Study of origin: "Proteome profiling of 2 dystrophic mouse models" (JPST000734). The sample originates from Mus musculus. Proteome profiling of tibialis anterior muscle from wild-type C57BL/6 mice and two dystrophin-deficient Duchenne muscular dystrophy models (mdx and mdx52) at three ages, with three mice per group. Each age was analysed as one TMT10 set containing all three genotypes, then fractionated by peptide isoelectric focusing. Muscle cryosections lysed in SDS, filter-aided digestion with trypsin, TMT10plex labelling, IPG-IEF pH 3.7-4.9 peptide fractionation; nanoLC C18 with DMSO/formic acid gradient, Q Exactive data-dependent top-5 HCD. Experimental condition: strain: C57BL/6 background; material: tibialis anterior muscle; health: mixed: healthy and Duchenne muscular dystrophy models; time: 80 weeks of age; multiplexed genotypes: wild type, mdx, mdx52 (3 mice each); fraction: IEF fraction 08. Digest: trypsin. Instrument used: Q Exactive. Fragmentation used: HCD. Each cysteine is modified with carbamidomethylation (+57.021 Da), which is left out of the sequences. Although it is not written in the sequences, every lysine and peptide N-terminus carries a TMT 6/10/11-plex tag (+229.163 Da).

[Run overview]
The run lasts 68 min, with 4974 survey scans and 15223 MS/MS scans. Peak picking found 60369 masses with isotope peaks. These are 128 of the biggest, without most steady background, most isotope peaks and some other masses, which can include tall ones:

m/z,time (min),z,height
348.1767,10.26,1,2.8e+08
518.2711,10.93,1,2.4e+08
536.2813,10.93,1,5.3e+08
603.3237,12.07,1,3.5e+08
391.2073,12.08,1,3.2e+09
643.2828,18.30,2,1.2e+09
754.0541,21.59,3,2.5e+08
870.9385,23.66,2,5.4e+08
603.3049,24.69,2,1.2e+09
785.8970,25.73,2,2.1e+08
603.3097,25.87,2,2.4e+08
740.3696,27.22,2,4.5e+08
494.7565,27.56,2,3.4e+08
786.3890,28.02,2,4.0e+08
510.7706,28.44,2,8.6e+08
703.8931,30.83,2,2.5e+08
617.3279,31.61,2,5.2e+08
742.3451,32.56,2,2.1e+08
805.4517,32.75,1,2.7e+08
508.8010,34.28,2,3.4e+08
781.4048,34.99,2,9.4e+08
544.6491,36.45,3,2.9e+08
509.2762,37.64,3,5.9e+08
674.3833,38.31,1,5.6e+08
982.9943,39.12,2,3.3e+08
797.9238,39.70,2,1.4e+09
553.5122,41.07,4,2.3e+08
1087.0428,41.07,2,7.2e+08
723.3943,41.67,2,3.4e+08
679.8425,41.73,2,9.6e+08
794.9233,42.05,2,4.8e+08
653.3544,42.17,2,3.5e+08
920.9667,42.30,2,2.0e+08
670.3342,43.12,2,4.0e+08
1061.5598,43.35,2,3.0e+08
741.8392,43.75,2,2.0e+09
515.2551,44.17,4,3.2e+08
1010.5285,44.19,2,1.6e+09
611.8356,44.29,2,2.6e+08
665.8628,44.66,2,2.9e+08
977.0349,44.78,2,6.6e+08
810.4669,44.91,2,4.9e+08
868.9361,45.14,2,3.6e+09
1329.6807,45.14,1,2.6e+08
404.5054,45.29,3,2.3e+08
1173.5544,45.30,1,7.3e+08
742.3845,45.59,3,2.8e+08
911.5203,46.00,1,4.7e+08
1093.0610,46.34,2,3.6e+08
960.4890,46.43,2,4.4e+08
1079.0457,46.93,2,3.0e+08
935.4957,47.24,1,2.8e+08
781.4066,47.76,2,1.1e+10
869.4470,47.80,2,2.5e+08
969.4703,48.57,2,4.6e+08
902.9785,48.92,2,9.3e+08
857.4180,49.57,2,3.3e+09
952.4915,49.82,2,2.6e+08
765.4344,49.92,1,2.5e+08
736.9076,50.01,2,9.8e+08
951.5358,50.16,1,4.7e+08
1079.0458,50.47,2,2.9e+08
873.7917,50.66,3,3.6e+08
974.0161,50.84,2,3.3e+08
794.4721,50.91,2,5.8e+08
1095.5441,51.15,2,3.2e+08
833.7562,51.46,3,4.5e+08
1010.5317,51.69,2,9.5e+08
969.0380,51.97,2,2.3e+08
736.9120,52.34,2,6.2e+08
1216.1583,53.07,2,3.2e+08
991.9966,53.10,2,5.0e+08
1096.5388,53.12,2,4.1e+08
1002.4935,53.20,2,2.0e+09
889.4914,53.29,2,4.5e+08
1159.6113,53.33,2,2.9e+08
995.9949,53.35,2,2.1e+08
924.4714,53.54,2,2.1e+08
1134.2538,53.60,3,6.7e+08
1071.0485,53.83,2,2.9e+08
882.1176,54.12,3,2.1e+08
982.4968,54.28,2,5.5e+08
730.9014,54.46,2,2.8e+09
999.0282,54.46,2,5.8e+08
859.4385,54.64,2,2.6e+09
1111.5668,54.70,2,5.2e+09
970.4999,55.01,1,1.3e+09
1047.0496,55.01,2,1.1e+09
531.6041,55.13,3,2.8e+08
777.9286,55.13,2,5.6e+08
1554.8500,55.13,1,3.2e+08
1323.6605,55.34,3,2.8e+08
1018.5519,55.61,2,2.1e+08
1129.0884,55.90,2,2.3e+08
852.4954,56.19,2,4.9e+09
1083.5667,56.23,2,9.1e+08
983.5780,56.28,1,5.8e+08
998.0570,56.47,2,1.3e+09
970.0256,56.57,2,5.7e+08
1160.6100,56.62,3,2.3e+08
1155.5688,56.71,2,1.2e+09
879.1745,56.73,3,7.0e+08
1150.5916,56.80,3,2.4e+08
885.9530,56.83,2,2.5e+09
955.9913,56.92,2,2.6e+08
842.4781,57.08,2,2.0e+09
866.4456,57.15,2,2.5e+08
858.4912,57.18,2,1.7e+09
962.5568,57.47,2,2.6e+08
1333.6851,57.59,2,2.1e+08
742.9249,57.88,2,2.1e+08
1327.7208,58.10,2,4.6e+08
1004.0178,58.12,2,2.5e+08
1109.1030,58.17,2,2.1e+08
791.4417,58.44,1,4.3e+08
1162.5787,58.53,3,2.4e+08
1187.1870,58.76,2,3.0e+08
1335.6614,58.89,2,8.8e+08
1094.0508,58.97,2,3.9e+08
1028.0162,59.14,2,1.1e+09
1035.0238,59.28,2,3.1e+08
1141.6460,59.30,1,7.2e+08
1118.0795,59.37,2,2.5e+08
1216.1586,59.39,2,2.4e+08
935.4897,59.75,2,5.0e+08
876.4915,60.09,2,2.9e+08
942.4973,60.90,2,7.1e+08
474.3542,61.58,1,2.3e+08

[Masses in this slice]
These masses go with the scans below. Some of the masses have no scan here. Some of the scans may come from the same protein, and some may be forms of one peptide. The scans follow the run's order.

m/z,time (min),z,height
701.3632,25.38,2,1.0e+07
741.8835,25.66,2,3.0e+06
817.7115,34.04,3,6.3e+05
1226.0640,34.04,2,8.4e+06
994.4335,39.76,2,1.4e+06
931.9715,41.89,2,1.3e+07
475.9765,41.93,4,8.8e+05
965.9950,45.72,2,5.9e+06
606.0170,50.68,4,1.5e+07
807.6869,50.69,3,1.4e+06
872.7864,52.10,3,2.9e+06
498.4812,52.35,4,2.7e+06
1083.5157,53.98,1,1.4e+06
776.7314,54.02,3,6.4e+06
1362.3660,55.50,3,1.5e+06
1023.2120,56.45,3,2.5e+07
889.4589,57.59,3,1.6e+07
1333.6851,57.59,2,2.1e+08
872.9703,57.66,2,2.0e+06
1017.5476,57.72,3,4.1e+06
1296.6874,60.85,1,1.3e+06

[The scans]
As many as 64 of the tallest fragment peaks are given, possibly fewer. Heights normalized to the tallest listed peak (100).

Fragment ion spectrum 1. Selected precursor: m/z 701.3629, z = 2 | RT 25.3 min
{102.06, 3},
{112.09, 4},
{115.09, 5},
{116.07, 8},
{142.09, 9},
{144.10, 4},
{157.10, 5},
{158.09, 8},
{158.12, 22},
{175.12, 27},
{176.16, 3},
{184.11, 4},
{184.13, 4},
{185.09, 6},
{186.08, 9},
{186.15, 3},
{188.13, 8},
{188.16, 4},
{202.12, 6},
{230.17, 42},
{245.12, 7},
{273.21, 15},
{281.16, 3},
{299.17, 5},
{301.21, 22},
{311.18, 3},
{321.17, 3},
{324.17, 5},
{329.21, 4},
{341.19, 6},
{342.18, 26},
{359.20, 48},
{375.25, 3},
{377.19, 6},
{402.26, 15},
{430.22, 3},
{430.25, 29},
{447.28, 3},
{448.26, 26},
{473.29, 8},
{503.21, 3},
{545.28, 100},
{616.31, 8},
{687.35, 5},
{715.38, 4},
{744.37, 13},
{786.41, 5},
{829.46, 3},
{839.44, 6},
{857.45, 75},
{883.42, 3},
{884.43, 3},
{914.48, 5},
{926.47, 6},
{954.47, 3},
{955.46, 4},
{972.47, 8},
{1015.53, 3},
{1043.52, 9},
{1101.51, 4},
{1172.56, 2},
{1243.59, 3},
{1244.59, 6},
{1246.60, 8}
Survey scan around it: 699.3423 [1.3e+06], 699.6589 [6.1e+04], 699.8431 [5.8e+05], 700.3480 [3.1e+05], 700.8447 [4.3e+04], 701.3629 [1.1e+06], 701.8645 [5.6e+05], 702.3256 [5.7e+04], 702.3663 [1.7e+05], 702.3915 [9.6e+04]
Peak identities: 175.12: y1, 359.20: y3, 715.38: y7, 786.41: y8, 972.47: y10, 1101.51: y11, 301.21: b1, 430.25: b2, 545.28: b3, 616.31: b4, 687.35: b5, 744.37: b6, 914.48: b8, 1043.52: b9, 158.09: y1-17, 245.12: y2-17, 341.19: y3-18, 342.18: y3-17, 321.17: y6-17^2, 954.47: y10-18, 955.46: y10-17, 839.44: b7-18, 273.21: a1, 402.26: a2, 1015.53: a9, 157.10: PS-28 internal, 185.09: PS internal, 299.17: AGIG internal, 102.06: imm E, 112.09: imm R-17, 230.17: intact tag
Candidate: AEN(deam)AAGIGEPSR, probability 98%

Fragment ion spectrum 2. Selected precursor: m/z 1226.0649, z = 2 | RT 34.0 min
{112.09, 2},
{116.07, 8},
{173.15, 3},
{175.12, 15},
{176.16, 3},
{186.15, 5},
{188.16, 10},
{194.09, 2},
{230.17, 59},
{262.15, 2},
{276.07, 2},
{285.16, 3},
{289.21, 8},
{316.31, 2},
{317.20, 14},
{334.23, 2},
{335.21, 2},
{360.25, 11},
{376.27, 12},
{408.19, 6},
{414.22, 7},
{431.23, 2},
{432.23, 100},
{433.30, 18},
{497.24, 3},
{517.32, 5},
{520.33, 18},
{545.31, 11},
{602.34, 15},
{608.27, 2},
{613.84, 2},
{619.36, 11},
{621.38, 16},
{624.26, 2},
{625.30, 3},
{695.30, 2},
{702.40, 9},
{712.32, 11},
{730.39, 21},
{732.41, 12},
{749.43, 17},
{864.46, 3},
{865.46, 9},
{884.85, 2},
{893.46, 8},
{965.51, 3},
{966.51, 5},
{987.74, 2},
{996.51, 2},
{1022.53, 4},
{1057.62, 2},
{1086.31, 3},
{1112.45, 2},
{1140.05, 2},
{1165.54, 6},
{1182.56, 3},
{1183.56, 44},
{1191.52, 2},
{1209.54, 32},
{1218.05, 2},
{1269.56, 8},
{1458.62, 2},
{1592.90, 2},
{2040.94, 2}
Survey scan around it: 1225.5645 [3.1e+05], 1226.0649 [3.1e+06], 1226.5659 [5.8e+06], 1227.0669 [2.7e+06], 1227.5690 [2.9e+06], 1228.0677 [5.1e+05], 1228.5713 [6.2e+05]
Peak identities: 376.27: y1, 433.30: y2, 520.33: y3, 621.38: y4, 749.43: y5, 864.46: y6, 965.51: y7, 1022.53: y8, 1182.56: y9, 317.20: b1, 432.23: b2, 545.31: b3, 602.34: b4, 730.39: b5, 893.46: b6, 1269.56: b9, 732.41: y5-17, 1165.54: y9-17, 414.22: b2-18, 289.21: a1, 517.32: a3, 702.40: a5, 865.46: a6, 276.07: CD internal, 230.17: intact tag
Candidate: SDIGQYTCDCGTDQTSGK, probability 99%

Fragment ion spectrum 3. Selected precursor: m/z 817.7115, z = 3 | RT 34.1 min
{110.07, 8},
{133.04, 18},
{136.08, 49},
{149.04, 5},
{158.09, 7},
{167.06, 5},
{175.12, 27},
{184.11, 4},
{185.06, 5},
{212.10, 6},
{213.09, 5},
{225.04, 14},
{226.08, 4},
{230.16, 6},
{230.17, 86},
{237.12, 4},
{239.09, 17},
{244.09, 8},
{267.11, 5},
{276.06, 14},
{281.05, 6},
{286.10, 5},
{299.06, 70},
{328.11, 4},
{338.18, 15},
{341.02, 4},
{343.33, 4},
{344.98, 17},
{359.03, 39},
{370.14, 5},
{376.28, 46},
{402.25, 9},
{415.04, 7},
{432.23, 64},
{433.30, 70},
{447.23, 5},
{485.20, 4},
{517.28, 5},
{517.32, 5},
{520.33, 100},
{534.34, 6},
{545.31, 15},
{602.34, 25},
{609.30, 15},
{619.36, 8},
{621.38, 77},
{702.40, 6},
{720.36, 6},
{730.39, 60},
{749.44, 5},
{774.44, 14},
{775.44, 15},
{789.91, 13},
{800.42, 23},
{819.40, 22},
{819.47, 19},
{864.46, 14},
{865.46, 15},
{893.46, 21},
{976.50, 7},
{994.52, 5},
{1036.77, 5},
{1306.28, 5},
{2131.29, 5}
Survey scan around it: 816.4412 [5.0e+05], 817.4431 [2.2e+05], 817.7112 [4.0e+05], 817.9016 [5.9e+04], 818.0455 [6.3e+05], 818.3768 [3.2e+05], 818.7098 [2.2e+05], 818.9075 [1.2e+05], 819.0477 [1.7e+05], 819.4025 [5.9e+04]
The same neutral mass as scan 2, at another charge and at about the same time. Shared peaks include that scan's b5, b6, y1, y2, y3, y4, y5 and y6.
Peak identities: 376.28: y1, 433.30: y2, 520.33: y3, 621.38: y4, 749.44: y5, 864.46: y6, 432.23: b2, 545.31: b3, 602.34: b4, 730.39: b5, 893.46: b6, 976.50: b7-18, 517.32: a3, 702.40: a5, 865.46: a6, 244.09: DQ internal, 276.06: CD internal, 133.04: imm C(cam), 136.08: imm Y, 230.17: intact tag
Candidate: SDIGQYTCDCGTDQTSGK, probability 99%

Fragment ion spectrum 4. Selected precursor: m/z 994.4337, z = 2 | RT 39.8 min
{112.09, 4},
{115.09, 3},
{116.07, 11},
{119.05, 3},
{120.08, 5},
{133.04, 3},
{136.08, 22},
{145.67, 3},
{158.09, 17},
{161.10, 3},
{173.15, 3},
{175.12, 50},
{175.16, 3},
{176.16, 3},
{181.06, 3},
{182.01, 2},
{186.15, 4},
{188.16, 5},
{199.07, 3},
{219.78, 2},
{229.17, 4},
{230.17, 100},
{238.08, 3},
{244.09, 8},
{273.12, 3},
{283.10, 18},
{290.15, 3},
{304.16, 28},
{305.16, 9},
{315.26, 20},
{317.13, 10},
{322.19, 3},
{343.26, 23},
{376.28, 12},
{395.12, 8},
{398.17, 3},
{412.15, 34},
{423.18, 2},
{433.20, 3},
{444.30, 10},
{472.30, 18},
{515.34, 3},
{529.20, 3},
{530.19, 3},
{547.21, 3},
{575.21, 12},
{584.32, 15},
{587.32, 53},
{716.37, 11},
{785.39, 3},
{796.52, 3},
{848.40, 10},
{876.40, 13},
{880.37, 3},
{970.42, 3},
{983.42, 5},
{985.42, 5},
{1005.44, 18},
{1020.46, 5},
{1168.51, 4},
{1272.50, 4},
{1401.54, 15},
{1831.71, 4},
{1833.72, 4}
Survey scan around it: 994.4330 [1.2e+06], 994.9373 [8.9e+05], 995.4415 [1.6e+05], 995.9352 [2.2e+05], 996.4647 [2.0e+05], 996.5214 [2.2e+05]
Peak identities: none
Candidate: unidentified

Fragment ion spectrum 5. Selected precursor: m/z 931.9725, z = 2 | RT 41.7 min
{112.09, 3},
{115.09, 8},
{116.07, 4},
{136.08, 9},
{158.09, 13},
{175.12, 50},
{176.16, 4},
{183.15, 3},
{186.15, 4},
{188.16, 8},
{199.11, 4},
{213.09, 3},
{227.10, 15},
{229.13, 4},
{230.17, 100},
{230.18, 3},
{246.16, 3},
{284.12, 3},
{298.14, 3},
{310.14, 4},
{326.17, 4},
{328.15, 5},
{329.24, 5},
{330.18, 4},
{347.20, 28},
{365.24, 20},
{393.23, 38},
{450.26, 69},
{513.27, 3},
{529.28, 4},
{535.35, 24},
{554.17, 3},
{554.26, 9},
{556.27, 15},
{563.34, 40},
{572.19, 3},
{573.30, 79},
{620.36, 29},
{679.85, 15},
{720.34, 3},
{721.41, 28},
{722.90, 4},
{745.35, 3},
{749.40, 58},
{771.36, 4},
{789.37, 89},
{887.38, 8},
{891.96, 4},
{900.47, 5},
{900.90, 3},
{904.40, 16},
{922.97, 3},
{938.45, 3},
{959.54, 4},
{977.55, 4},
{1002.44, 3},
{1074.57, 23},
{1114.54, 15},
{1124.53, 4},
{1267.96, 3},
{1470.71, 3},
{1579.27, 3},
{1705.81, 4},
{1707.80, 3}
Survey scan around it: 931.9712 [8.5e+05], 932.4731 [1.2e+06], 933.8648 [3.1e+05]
Peak identities: 175.12: y1, 246.16: y2, 347.20: y3, 573.30: y5, 789.37: y7, 904.40: y8, 1114.54: y10, 1470.71: y14, 393.23: b1, 450.26: b2, 563.34: b3, 620.36: b4, 749.40: b5, 959.54: b7, 1074.57: b8, 158.09: y1-17, 229.13: y2-17, 330.18: y3-17, 556.27: y5-17, 771.36: y7-18, 887.38: y8-17, 365.24: a1, 535.35: a3, 721.41: a5, 922.97: parent-18^2, 199.11: EP-28 internal, 227.10: EP internal, 284.12: GEP internal, 310.14: PET-18 internal, 326.17: PLD internal, 328.15: PET internal, 112.09: imm R-17, 136.08: imm Y, 230.17: intact tag
Candidate: YGIGEPLDSEPETAR, probability 99%

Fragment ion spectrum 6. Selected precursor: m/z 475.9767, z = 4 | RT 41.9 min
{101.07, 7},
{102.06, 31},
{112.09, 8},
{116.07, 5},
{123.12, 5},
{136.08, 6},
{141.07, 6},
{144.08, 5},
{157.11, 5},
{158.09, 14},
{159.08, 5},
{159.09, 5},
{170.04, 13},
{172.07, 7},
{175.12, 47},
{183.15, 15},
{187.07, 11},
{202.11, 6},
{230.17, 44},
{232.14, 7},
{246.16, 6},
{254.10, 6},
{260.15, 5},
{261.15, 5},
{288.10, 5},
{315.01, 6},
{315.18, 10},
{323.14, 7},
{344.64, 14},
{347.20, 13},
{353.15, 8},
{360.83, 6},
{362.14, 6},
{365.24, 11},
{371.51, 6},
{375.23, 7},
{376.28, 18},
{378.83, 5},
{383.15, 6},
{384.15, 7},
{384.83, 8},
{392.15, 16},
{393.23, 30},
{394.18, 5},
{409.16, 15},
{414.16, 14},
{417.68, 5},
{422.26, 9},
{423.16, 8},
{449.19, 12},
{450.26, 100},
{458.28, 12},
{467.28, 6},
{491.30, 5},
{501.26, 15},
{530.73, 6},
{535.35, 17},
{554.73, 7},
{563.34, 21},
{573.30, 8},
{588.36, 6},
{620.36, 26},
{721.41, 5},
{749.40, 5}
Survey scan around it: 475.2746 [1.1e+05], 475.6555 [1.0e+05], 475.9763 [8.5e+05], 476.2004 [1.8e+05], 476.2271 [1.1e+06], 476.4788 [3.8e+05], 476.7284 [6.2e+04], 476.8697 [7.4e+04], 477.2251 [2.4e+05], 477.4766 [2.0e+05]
Against scan 5, this peptide measures about 37.95 Da heavier. The peaks in common include that scan's b2, b3, b4, b5, y1, y2, y3 and y5.
Peak identities: 175.12: y1, 246.16: y2, 347.20: y3, 573.30: y5, 414.16: y7^2, 393.23: b1, 450.26: b2, 563.34: b3, 620.36: b4, 749.40: b5, 157.11: y1-18, 158.09: y1-17, 362.14: y6-17^2, 365.24: a1, 422.26: a2, 535.35: a3, 721.41: a5, 159.08: GE-28 internal, 187.07: GE internal, 102.06: imm E, 112.09: imm R-17, 136.08: imm Y, 230.17: intact tag
Candidate: YGIGEPLDSEPETAR and a calcium ion in place of two protons (+37.947 Da), position not fixed by the fragments, probability 90%

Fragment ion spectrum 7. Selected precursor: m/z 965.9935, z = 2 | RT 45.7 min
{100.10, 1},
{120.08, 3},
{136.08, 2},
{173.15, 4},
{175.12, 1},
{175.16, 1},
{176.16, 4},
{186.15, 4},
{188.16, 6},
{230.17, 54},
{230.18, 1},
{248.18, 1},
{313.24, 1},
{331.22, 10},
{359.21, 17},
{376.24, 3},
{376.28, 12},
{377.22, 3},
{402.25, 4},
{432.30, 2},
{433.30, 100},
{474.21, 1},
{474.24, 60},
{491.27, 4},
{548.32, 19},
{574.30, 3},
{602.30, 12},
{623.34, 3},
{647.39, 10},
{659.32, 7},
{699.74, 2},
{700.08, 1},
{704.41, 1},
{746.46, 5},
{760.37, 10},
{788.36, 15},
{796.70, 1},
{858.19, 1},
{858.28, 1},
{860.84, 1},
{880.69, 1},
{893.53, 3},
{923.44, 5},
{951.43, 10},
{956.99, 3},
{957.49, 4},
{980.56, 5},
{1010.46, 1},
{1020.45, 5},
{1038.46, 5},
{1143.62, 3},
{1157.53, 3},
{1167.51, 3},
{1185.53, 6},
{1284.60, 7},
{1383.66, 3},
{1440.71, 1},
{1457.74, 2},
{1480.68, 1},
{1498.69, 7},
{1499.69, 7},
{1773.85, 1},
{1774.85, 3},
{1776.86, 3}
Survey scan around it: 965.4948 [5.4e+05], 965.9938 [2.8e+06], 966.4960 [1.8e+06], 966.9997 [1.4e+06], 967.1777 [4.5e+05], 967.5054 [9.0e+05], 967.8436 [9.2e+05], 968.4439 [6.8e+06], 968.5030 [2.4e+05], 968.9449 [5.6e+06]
Peak identities: 376.28: y1, 433.30: y2, 548.32: y3, 647.39: y4, 746.46: y5, 893.53: y6, 980.56: y7, 1143.62: y8, 1457.74: y11, 359.21: b1, 474.24: b2, 602.30: b3, 659.32: b4, 788.36: b5, 951.43: b6, 1038.46: b7, 1185.53: b8, 1284.60: b9, 1383.66: b10, 1498.69: b11, 1440.71: y11-17, 1020.45: b7-18, 1167.51: b8-18, 1480.68: b11-18, 331.22: a1, 574.30: a3, 760.37: a5, 923.44: a6, 1010.46: a7, 1157.53: a8, 956.99: parent-18^2, 957.49: parent-17^2, 120.08: imm F, 136.08: imm Y, 230.17: intact tag, 1499.69: b11 iso1
Candidate: EDQGEYSFVVDGK, probability 99%

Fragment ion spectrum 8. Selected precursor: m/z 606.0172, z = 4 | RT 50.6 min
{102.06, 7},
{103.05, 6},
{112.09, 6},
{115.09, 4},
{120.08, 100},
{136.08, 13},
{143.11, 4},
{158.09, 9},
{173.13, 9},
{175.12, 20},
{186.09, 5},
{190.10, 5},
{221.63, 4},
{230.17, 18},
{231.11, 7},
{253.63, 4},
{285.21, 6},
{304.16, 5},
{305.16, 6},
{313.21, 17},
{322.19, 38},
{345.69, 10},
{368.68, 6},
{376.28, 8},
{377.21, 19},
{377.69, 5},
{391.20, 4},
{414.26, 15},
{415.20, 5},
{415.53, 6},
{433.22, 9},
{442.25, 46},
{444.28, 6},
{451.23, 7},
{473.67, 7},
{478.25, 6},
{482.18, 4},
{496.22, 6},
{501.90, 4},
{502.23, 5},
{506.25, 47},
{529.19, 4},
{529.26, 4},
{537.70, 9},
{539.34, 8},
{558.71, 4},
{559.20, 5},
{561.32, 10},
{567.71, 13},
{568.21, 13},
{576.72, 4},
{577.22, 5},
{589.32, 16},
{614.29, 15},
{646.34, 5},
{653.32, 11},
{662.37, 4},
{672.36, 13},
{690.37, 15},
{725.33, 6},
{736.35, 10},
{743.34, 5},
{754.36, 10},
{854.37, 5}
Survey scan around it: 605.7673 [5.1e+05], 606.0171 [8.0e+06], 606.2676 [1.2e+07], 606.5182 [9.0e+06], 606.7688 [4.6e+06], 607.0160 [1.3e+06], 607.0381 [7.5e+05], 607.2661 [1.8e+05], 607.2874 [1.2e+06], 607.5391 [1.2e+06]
Peak identities: 175.12: y1, 322.19: y2, 451.23: y3, 614.29: y4, 743.34: y5, 576.72: y8^2, 377.21: b1, 506.25: b2, 653.32: b3, 754.36: b4, 158.09: y1-17, 305.16: y2-17, 433.22: y3-18, 725.33: y5-18, 854.37: y6-17, 567.71: y8-18^2, 442.25: b2-64, 589.32: b3-64, 690.37: b4-64, 736.35: b4-18, 478.25: a2, 102.06: imm E, 112.09: imm R-17, 120.08: imm F, 136.08: imm Y, 230.17: intact tag, 568.21: y8-18^2 iso1, 577.22: y8^2 iso1
Candidate: M(ox)EFTVTSLDENQEYEFR with a calcium ion in place of two protons (+37.947 Da) (unlocalised), probability 90%

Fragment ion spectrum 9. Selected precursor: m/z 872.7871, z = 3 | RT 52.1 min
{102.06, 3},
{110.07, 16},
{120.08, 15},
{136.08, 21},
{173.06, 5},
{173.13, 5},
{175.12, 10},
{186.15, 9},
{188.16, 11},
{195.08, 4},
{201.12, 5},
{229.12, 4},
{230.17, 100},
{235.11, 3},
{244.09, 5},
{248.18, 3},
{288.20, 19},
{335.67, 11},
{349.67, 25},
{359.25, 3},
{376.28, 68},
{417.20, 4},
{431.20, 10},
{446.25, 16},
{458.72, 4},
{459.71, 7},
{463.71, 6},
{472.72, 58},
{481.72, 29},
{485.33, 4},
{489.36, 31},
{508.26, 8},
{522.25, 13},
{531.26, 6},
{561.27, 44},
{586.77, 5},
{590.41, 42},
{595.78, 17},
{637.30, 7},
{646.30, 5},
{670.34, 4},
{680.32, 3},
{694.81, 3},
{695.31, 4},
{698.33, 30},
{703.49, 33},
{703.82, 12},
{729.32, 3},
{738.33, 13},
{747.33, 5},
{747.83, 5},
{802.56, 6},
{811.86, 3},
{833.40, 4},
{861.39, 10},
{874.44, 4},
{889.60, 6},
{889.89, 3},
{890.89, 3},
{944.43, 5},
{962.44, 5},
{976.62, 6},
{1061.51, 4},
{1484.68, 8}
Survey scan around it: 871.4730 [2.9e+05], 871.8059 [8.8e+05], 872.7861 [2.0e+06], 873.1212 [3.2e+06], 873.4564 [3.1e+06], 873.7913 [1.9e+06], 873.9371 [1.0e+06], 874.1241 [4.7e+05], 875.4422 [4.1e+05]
Peak identities: 376.28: y1, 489.36: y2, 590.41: y3, 703.49: y4, 802.56: y5, 889.60: y6, 976.62: y7, 446.25: b2, 561.27: b3, 698.33: b4, 349.67: b4^2, 861.39: b5, 431.20: b5^2, 962.44: b6, 481.72: b6^2, 1061.51: b7, 531.26: b7^2, 595.78: b8^2, 646.30: b9^2, 703.82: b10^2, 747.33: b11^2, 359.25: y1-17, 680.32: b4-18, 944.43: b6-18, 472.72: b6-18^2, 522.25: b7-18^2, 586.77: b8-18^2, 637.30: b9-18^2, 694.81: b10-18^2, 738.33: b11-18^2, 811.86: b12-18^2, 670.34: a4, 833.40: a5, 173.13: TV-28 internal, 201.12: TV internal, 229.12: VE internal, 235.11: SF internal, 102.06: imm E, 110.07: imm H, 120.08: imm F, 136.08: imm Y, 230.17: intact tag, 747.83: b11^2 iso1
Candidate: TDDHYTVETDSFSSVLTIK, probability 99%

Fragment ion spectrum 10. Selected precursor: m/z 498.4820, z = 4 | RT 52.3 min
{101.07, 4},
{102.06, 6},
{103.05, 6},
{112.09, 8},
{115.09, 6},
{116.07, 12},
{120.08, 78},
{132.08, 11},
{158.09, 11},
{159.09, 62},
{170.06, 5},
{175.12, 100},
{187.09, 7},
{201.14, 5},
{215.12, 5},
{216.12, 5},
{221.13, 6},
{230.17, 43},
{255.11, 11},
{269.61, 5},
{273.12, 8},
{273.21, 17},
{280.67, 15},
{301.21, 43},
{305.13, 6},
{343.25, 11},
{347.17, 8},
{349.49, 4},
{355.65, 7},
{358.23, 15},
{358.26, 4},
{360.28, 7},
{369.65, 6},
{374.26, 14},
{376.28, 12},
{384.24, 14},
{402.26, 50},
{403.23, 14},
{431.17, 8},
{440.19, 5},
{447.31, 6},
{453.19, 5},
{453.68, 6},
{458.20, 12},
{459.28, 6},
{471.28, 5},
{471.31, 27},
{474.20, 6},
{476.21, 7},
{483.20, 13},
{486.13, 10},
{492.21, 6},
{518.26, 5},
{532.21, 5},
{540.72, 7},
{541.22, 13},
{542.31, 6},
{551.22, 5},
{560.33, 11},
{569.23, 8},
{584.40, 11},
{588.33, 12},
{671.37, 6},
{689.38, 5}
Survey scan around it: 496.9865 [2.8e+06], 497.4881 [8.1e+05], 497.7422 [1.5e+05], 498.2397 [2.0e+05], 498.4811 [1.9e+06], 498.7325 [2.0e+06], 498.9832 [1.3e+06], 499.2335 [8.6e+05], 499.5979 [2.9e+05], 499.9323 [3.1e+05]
Peak identities: 175.12: y1, 347.17: y3, 476.21: y4, 492.21: y8^2, 301.21: b1, 402.26: b2, 588.33: b3, 689.38: b4, 158.09: y1-17, 273.12: y2-17, 458.20: y4-18, 483.20: y8-18^2, 540.72: y9-18^2, 569.23: y10-18^2, 384.24: b2-18, 671.37: b4-18, 273.21: a1, 374.26: a2, 560.33: a3, 101.07: imm Q, 102.06: imm E, 112.09: imm R-17, 120.08: imm F, 159.09: imm W, 230.17: intact tag
Candidate: ATWTFGDQVLEEGDR + a calcium ion in place of two protons (+37.947 Da) (site open), probability 90%

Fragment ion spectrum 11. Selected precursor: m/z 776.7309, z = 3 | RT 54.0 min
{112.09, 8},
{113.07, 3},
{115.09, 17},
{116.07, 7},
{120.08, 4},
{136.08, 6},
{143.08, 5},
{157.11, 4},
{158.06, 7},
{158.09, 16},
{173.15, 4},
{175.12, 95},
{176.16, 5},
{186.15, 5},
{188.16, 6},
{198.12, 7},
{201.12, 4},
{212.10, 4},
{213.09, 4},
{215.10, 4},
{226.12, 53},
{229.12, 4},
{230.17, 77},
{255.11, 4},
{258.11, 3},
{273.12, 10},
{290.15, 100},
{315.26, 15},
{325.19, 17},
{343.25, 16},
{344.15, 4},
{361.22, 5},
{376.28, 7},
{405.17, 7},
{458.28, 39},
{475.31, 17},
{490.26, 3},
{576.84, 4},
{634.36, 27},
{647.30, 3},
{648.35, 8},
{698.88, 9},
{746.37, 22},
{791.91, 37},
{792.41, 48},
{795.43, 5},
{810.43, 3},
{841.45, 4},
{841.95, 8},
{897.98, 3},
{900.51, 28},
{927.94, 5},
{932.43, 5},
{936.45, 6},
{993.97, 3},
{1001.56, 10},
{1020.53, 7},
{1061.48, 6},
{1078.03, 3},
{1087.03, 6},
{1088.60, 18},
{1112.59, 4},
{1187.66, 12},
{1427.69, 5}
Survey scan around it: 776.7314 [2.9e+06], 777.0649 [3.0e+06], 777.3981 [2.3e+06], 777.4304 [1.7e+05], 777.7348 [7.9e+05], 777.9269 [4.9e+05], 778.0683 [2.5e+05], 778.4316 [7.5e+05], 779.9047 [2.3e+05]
Peak identities: 175.12: y1, 290.15: y2, 405.17: y3, 647.30: y5, 746.37: y6, 932.43: y8, 1061.48: y9, 343.25: b1, 458.28: b2, 648.35: b3, 795.43: b4, 576.84: b5^2, 634.36: b6^2, 698.88: b7^2, 791.91: b9^2, 841.45: b10^2, 897.98: b11^2, 157.11: y1-18, 158.09: y1-17, 273.12: y2-17, 315.26: a1, 215.10: DV internal, 810.43: DW(kyn)FK internal, 112.09: imm R-17, 120.08: imm F, 230.17: intact tag, 792.41: b9^2 iso1
Candidate: IDW(kyn)FKDEADVLEDDR, probability 90%

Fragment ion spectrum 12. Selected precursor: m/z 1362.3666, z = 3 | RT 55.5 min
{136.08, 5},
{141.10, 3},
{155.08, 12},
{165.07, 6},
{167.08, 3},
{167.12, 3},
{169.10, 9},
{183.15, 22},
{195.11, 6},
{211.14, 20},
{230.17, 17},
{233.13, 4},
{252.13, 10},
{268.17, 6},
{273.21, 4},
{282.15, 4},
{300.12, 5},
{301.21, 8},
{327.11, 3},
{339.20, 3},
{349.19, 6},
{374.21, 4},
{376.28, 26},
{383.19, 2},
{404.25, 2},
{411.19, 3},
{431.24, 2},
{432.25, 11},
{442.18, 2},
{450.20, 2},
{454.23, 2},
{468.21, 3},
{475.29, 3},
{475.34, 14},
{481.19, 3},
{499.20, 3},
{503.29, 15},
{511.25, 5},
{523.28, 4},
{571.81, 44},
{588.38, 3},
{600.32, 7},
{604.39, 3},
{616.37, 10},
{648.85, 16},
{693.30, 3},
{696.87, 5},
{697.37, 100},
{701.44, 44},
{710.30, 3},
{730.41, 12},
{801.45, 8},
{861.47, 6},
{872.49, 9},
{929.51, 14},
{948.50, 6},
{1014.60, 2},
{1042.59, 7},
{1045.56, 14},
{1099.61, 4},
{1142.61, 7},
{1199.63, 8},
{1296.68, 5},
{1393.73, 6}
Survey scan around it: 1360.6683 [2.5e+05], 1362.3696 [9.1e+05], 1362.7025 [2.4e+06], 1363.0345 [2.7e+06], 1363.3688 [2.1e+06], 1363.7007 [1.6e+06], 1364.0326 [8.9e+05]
Peak identities: 376.28: y1, 475.34: y2, 604.39: y3, 701.44: y4, 861.47: y5, 431.24: y5^2, 948.50: y6, 1045.56: y7, 523.28: y7^2, 1142.61: y8, 571.81: y8^2, 1199.63: y9, 600.32: y9^2, 1296.68: y10, 648.85: y10^2, 1393.73: y11, 697.37: y11^2, 301.21: b1, 432.25: b2, 503.29: b3, 616.37: b4, 730.41: b5, 801.45: b6, 872.49: b7, 929.51: b8, 1042.59: b9, 1099.61: b10, 273.21: a1, 404.25: a2, 475.29: a3, 588.38: a4, 1014.60: a9, 141.10: PA-28 internal, 155.08: GP internal, 167.12: PP-28 internal, 169.10: PA internal, 183.15: PI-28 internal, 195.11: PP internal, 211.14: PI internal, 252.13: GPP internal, 268.17: IGP internal, 282.15: PPS internal, 300.12: PSD internal, 339.20: PAVA internal, 349.19: PPGP internal, 374.21: PIY internal, 383.19: DPAV internal, 411.19: PPSE internal, 442.18: PPSC internal, 468.21: PSDPA internal, 511.25: PAVAGD internal, 136.08: imm Y, 230.17: intact tag
Candidate: AMAINAAGIGPPSEPSDPAVAGDPIYPPGPPSCPEVK, probability 99%

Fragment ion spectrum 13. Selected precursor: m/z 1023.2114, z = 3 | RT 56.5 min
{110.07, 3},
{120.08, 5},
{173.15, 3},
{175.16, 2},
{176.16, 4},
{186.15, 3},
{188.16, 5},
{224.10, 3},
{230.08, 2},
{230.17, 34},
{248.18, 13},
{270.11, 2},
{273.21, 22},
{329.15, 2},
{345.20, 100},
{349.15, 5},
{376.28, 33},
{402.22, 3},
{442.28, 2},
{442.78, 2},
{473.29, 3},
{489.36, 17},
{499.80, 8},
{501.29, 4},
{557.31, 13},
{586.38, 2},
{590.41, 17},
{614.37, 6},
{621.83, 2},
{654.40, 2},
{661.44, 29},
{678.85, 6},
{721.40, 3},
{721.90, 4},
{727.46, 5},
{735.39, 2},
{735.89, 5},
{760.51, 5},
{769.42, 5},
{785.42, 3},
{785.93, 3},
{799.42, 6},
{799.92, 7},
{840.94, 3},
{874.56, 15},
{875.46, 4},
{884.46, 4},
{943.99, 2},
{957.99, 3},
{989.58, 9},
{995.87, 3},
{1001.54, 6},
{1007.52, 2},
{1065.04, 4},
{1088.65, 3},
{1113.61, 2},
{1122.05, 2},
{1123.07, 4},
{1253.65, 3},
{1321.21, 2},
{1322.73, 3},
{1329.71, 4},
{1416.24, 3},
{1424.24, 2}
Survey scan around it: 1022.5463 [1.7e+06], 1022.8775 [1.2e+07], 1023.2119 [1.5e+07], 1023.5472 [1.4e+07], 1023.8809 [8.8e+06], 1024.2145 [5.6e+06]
Peak identities: 376.28: y1, 489.36: y2, 590.41: y3, 661.44: y4, 760.51: y5, 874.56: y6, 989.58: y7, 1088.65: y8, 345.20: b1, 402.22: b2, 501.29: b3, 614.37: b4, 727.46: b5, 442.28: b6^2, 499.80: b7^2, 1113.61: b8, 557.31: b8^2, 621.83: b9^2, 678.85: b10^2, 735.39: b11^2, 799.42: b12^2, 473.29: a3, 586.38: a4, 1001.54: parent-64^3, 230.08: DN internal, 329.15: VDN internal, 120.08: imm F, 230.17: intact tag, 442.78: b6^2 iso1, 735.89: b11^2 iso1, 799.92: b12^2 iso1
Candidate: DGVLLRDDENLQM(ox)SFVDNVATLK picked at isotope +1, probability 75%

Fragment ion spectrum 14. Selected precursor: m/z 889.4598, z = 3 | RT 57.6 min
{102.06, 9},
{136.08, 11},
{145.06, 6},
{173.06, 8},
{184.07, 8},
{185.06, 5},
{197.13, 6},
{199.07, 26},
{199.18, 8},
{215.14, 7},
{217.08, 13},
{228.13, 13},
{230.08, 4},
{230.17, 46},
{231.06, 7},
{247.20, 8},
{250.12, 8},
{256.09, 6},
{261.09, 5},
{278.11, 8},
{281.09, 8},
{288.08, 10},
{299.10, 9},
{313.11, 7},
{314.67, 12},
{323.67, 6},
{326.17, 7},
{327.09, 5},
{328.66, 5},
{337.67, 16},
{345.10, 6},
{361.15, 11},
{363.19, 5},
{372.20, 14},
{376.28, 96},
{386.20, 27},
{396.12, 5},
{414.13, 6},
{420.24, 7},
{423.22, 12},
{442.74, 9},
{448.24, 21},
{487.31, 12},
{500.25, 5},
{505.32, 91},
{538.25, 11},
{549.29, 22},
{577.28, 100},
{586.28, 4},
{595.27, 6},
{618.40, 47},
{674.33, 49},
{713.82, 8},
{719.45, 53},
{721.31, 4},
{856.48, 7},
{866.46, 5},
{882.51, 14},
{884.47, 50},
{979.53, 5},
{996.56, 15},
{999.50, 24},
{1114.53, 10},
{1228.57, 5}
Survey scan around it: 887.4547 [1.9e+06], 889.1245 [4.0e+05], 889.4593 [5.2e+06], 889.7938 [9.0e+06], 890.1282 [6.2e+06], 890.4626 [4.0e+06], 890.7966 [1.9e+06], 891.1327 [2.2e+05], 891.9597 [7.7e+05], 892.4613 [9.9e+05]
Peak identities: 376.28: y1, 505.32: y2, 618.40: y3, 719.45: y4, 882.51: y5, 996.56: y6, 448.24: b1, 577.28: b2, 674.33: b3, 884.47: b5, 999.50: b6, 1114.53: b7, 1228.57: b9, 487.31: y2-18, 979.53: y6-17, 866.46: b5-18, 420.24: a1, 549.29: a2, 856.48: a5, 145.06: GS internal, 173.06: DG internal, 197.13: TL-18 internal, 199.07: SE-18 internal, 215.14: TL internal, 217.08: SE internal, 228.13: IN internal, 230.08: DGG internal, 231.06: DD internal, 250.12: NY-28 internal, 278.11: NY internal, 288.08: DDG internal, 326.17: PLD internal, 345.10: DDGG internal, 423.22: PPLD internal, 538.25: PPLDD internal, 595.27: PPLDDG internal, 102.06: imm E, 136.08: imm Y, 230.17: intact tag
Candidate: W(diox)EPPLDDGGSEIINYTLEK, probability 90%

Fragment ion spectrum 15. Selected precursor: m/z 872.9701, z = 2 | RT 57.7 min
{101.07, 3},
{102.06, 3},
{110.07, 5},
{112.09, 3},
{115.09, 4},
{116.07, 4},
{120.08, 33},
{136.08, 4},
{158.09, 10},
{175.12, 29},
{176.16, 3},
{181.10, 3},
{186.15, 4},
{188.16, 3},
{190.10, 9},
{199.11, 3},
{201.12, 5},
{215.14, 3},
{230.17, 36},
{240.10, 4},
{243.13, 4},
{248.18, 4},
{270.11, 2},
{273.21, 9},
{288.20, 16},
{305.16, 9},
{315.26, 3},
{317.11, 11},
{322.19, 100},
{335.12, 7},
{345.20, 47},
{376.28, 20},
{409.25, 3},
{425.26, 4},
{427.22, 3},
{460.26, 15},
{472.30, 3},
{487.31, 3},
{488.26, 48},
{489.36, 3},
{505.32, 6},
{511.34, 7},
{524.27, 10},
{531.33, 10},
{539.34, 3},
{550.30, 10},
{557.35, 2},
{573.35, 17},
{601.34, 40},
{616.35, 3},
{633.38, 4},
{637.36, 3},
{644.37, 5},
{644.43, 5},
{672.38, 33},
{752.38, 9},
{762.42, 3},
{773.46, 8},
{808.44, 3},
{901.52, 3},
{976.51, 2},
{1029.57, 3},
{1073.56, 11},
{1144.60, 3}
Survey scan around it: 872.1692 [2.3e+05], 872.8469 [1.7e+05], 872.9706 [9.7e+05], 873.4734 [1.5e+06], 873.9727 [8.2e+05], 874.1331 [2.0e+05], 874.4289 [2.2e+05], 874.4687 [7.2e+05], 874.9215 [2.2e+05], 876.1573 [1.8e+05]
Peak identities: 175.12: y1, 322.19: y2, 550.30: y4, 976.51: y8, 1073.56: y9, 1144.60: y10, 345.20: b1, 488.26: b2, 601.34: b3, 672.38: b4, 158.09: y1-17, 305.16: y2-17, 460.26: a2, 573.35: a3, 181.10: PT-18 internal, 199.11: PT internal, 215.14: TL internal, 409.25: PPTL internal, 427.22: PTLD internal, 524.27: PPTLD internal, 637.36: PPTLDL internal, 112.09: imm R-17, 120.08: imm F, 230.17: intact tag
Candidate: DE(me)LAPPTLDLDFR, probability 90%

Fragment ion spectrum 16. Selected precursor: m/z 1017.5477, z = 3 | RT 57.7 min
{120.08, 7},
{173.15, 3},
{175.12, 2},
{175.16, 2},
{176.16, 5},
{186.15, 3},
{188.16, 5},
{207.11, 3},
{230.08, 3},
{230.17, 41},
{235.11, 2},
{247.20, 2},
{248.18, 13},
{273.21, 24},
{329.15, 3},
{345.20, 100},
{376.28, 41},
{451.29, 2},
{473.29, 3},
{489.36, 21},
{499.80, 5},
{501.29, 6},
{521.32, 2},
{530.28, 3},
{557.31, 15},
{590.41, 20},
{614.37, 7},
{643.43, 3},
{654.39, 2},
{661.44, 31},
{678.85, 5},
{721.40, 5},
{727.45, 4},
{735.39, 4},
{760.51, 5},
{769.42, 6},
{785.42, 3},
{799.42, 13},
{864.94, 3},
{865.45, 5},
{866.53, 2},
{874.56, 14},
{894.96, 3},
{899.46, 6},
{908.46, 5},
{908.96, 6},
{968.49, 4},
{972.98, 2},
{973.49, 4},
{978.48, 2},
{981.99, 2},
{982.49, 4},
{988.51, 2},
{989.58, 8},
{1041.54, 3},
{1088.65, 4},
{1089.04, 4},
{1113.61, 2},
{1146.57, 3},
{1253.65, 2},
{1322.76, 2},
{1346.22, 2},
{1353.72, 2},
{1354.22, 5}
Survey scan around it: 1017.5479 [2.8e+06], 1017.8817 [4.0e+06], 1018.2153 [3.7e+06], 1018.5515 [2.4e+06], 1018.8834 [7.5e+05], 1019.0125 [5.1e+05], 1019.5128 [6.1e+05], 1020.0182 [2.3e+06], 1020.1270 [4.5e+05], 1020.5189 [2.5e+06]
Peak identities: 376.28: y1, 489.36: y2, 590.41: y3, 661.44: y4, 760.51: y5, 874.56: y6, 989.58: y7, 1088.65: y8, 1322.76: y10, 1353.72: y22^2, 345.20: b1, 501.29: b3, 614.37: b4, 727.45: b5, 499.80: b7^2, 1113.61: b8, 557.31: b8^2, 678.85: b10^2, 735.39: b11^2, 799.42: b12^2, 864.94: b13^2, 908.46: b14^2, 981.99: b15^2, 1089.04: b17^2, 643.43: y4-18, 866.53: b6-17, 899.46: b14-18^2, 972.98: b15-18^2, 973.49: b15-17^2, 473.29: a3, 207.11: SF-28 internal, 230.08: DN internal, 235.11: SF internal, 329.15: VDN internal, 120.08: imm F, 230.17: intact tag, 865.45: b13^2 iso1, 908.96: b14^2 iso1, 982.49: b15^2 iso1, 1354.22: y22^2 iso1
Candidate: DGVLLRDDENLQMSFVDNVATLK, probability 99%

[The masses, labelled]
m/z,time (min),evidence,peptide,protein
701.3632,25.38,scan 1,AEN(deam)AAGIGEPSR,Ttn
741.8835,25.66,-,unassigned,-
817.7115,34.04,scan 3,SDIGQYTCDCGTDQTSGK,Ttn
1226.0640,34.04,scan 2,SDIGQYTCDCGTDQTSGK,Ttn
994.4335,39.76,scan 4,unassigned,-
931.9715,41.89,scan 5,YGIGEPLDSEPETAR,Ttn
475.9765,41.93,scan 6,"YGIGEPLDSEPETAR and a calcium ion in place of two protons (+37.947 Da), position not fixed by the fragments",Ttn
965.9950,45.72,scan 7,EDQGEYSFVVDGK,Ttn
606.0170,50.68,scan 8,"M(ox)EFTVTSLDENQEYEFR plus a calcium ion in place of two protons (+37.947 Da), site not determined",Ttn
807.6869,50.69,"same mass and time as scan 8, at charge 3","M(ox)EFTVTSLDENQEYEFR and a calcium ion in place of two protons (+37.947 Da), position not fixed by the fragments",Ttn
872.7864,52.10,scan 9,TDDHYTVETDSFSSVLTIK,Ttn
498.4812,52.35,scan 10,ATWTFGDQVLEEGDR with a calcium ion in place of two protons (+37.947 Da); the site is not settled,Ttn
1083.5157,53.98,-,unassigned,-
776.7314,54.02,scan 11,IDW(kyn)FKDEADVLEDDR,Ttn
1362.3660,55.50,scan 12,AMAINAAGIGPPSEPSDPAVAGDPIYPPGPPSCPEVK,Ttn
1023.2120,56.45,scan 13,DGVLLRDDENLQM(ox)SFVDNVATLK picked at isotope +1 (uncertain),"Ttn, if the peptide is right"
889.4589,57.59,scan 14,W(diox)EPPLDDGGSEIINYTLEK,Ttn
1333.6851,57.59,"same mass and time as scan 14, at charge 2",W(diox)EPPLDDGGSEIINYTLEK,Ttn
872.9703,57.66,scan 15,DE(me)LAPPTLDLDFR,Ttn
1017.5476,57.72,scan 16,DGVLLRDDENLQMSFVDNVATLK,Ttn
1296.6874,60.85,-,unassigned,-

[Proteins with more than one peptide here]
- Scans 1, 2, 3, 5, 6, 7, 8, 9, 10, 11, 12, 14, 15 and 16: 12 peptides of Titin (Ttn, A2ASS6). These scans cover residues 2337-2349, 7099-7121, 13871-13888, 15215-15229, 16445-16456, 16611-16629, 17467-17503, 18086-18100, 18602-18614, 18639-18653, 19342-19360 and 20349-20365 of its 35213 residues. Scan 13 may belong here too.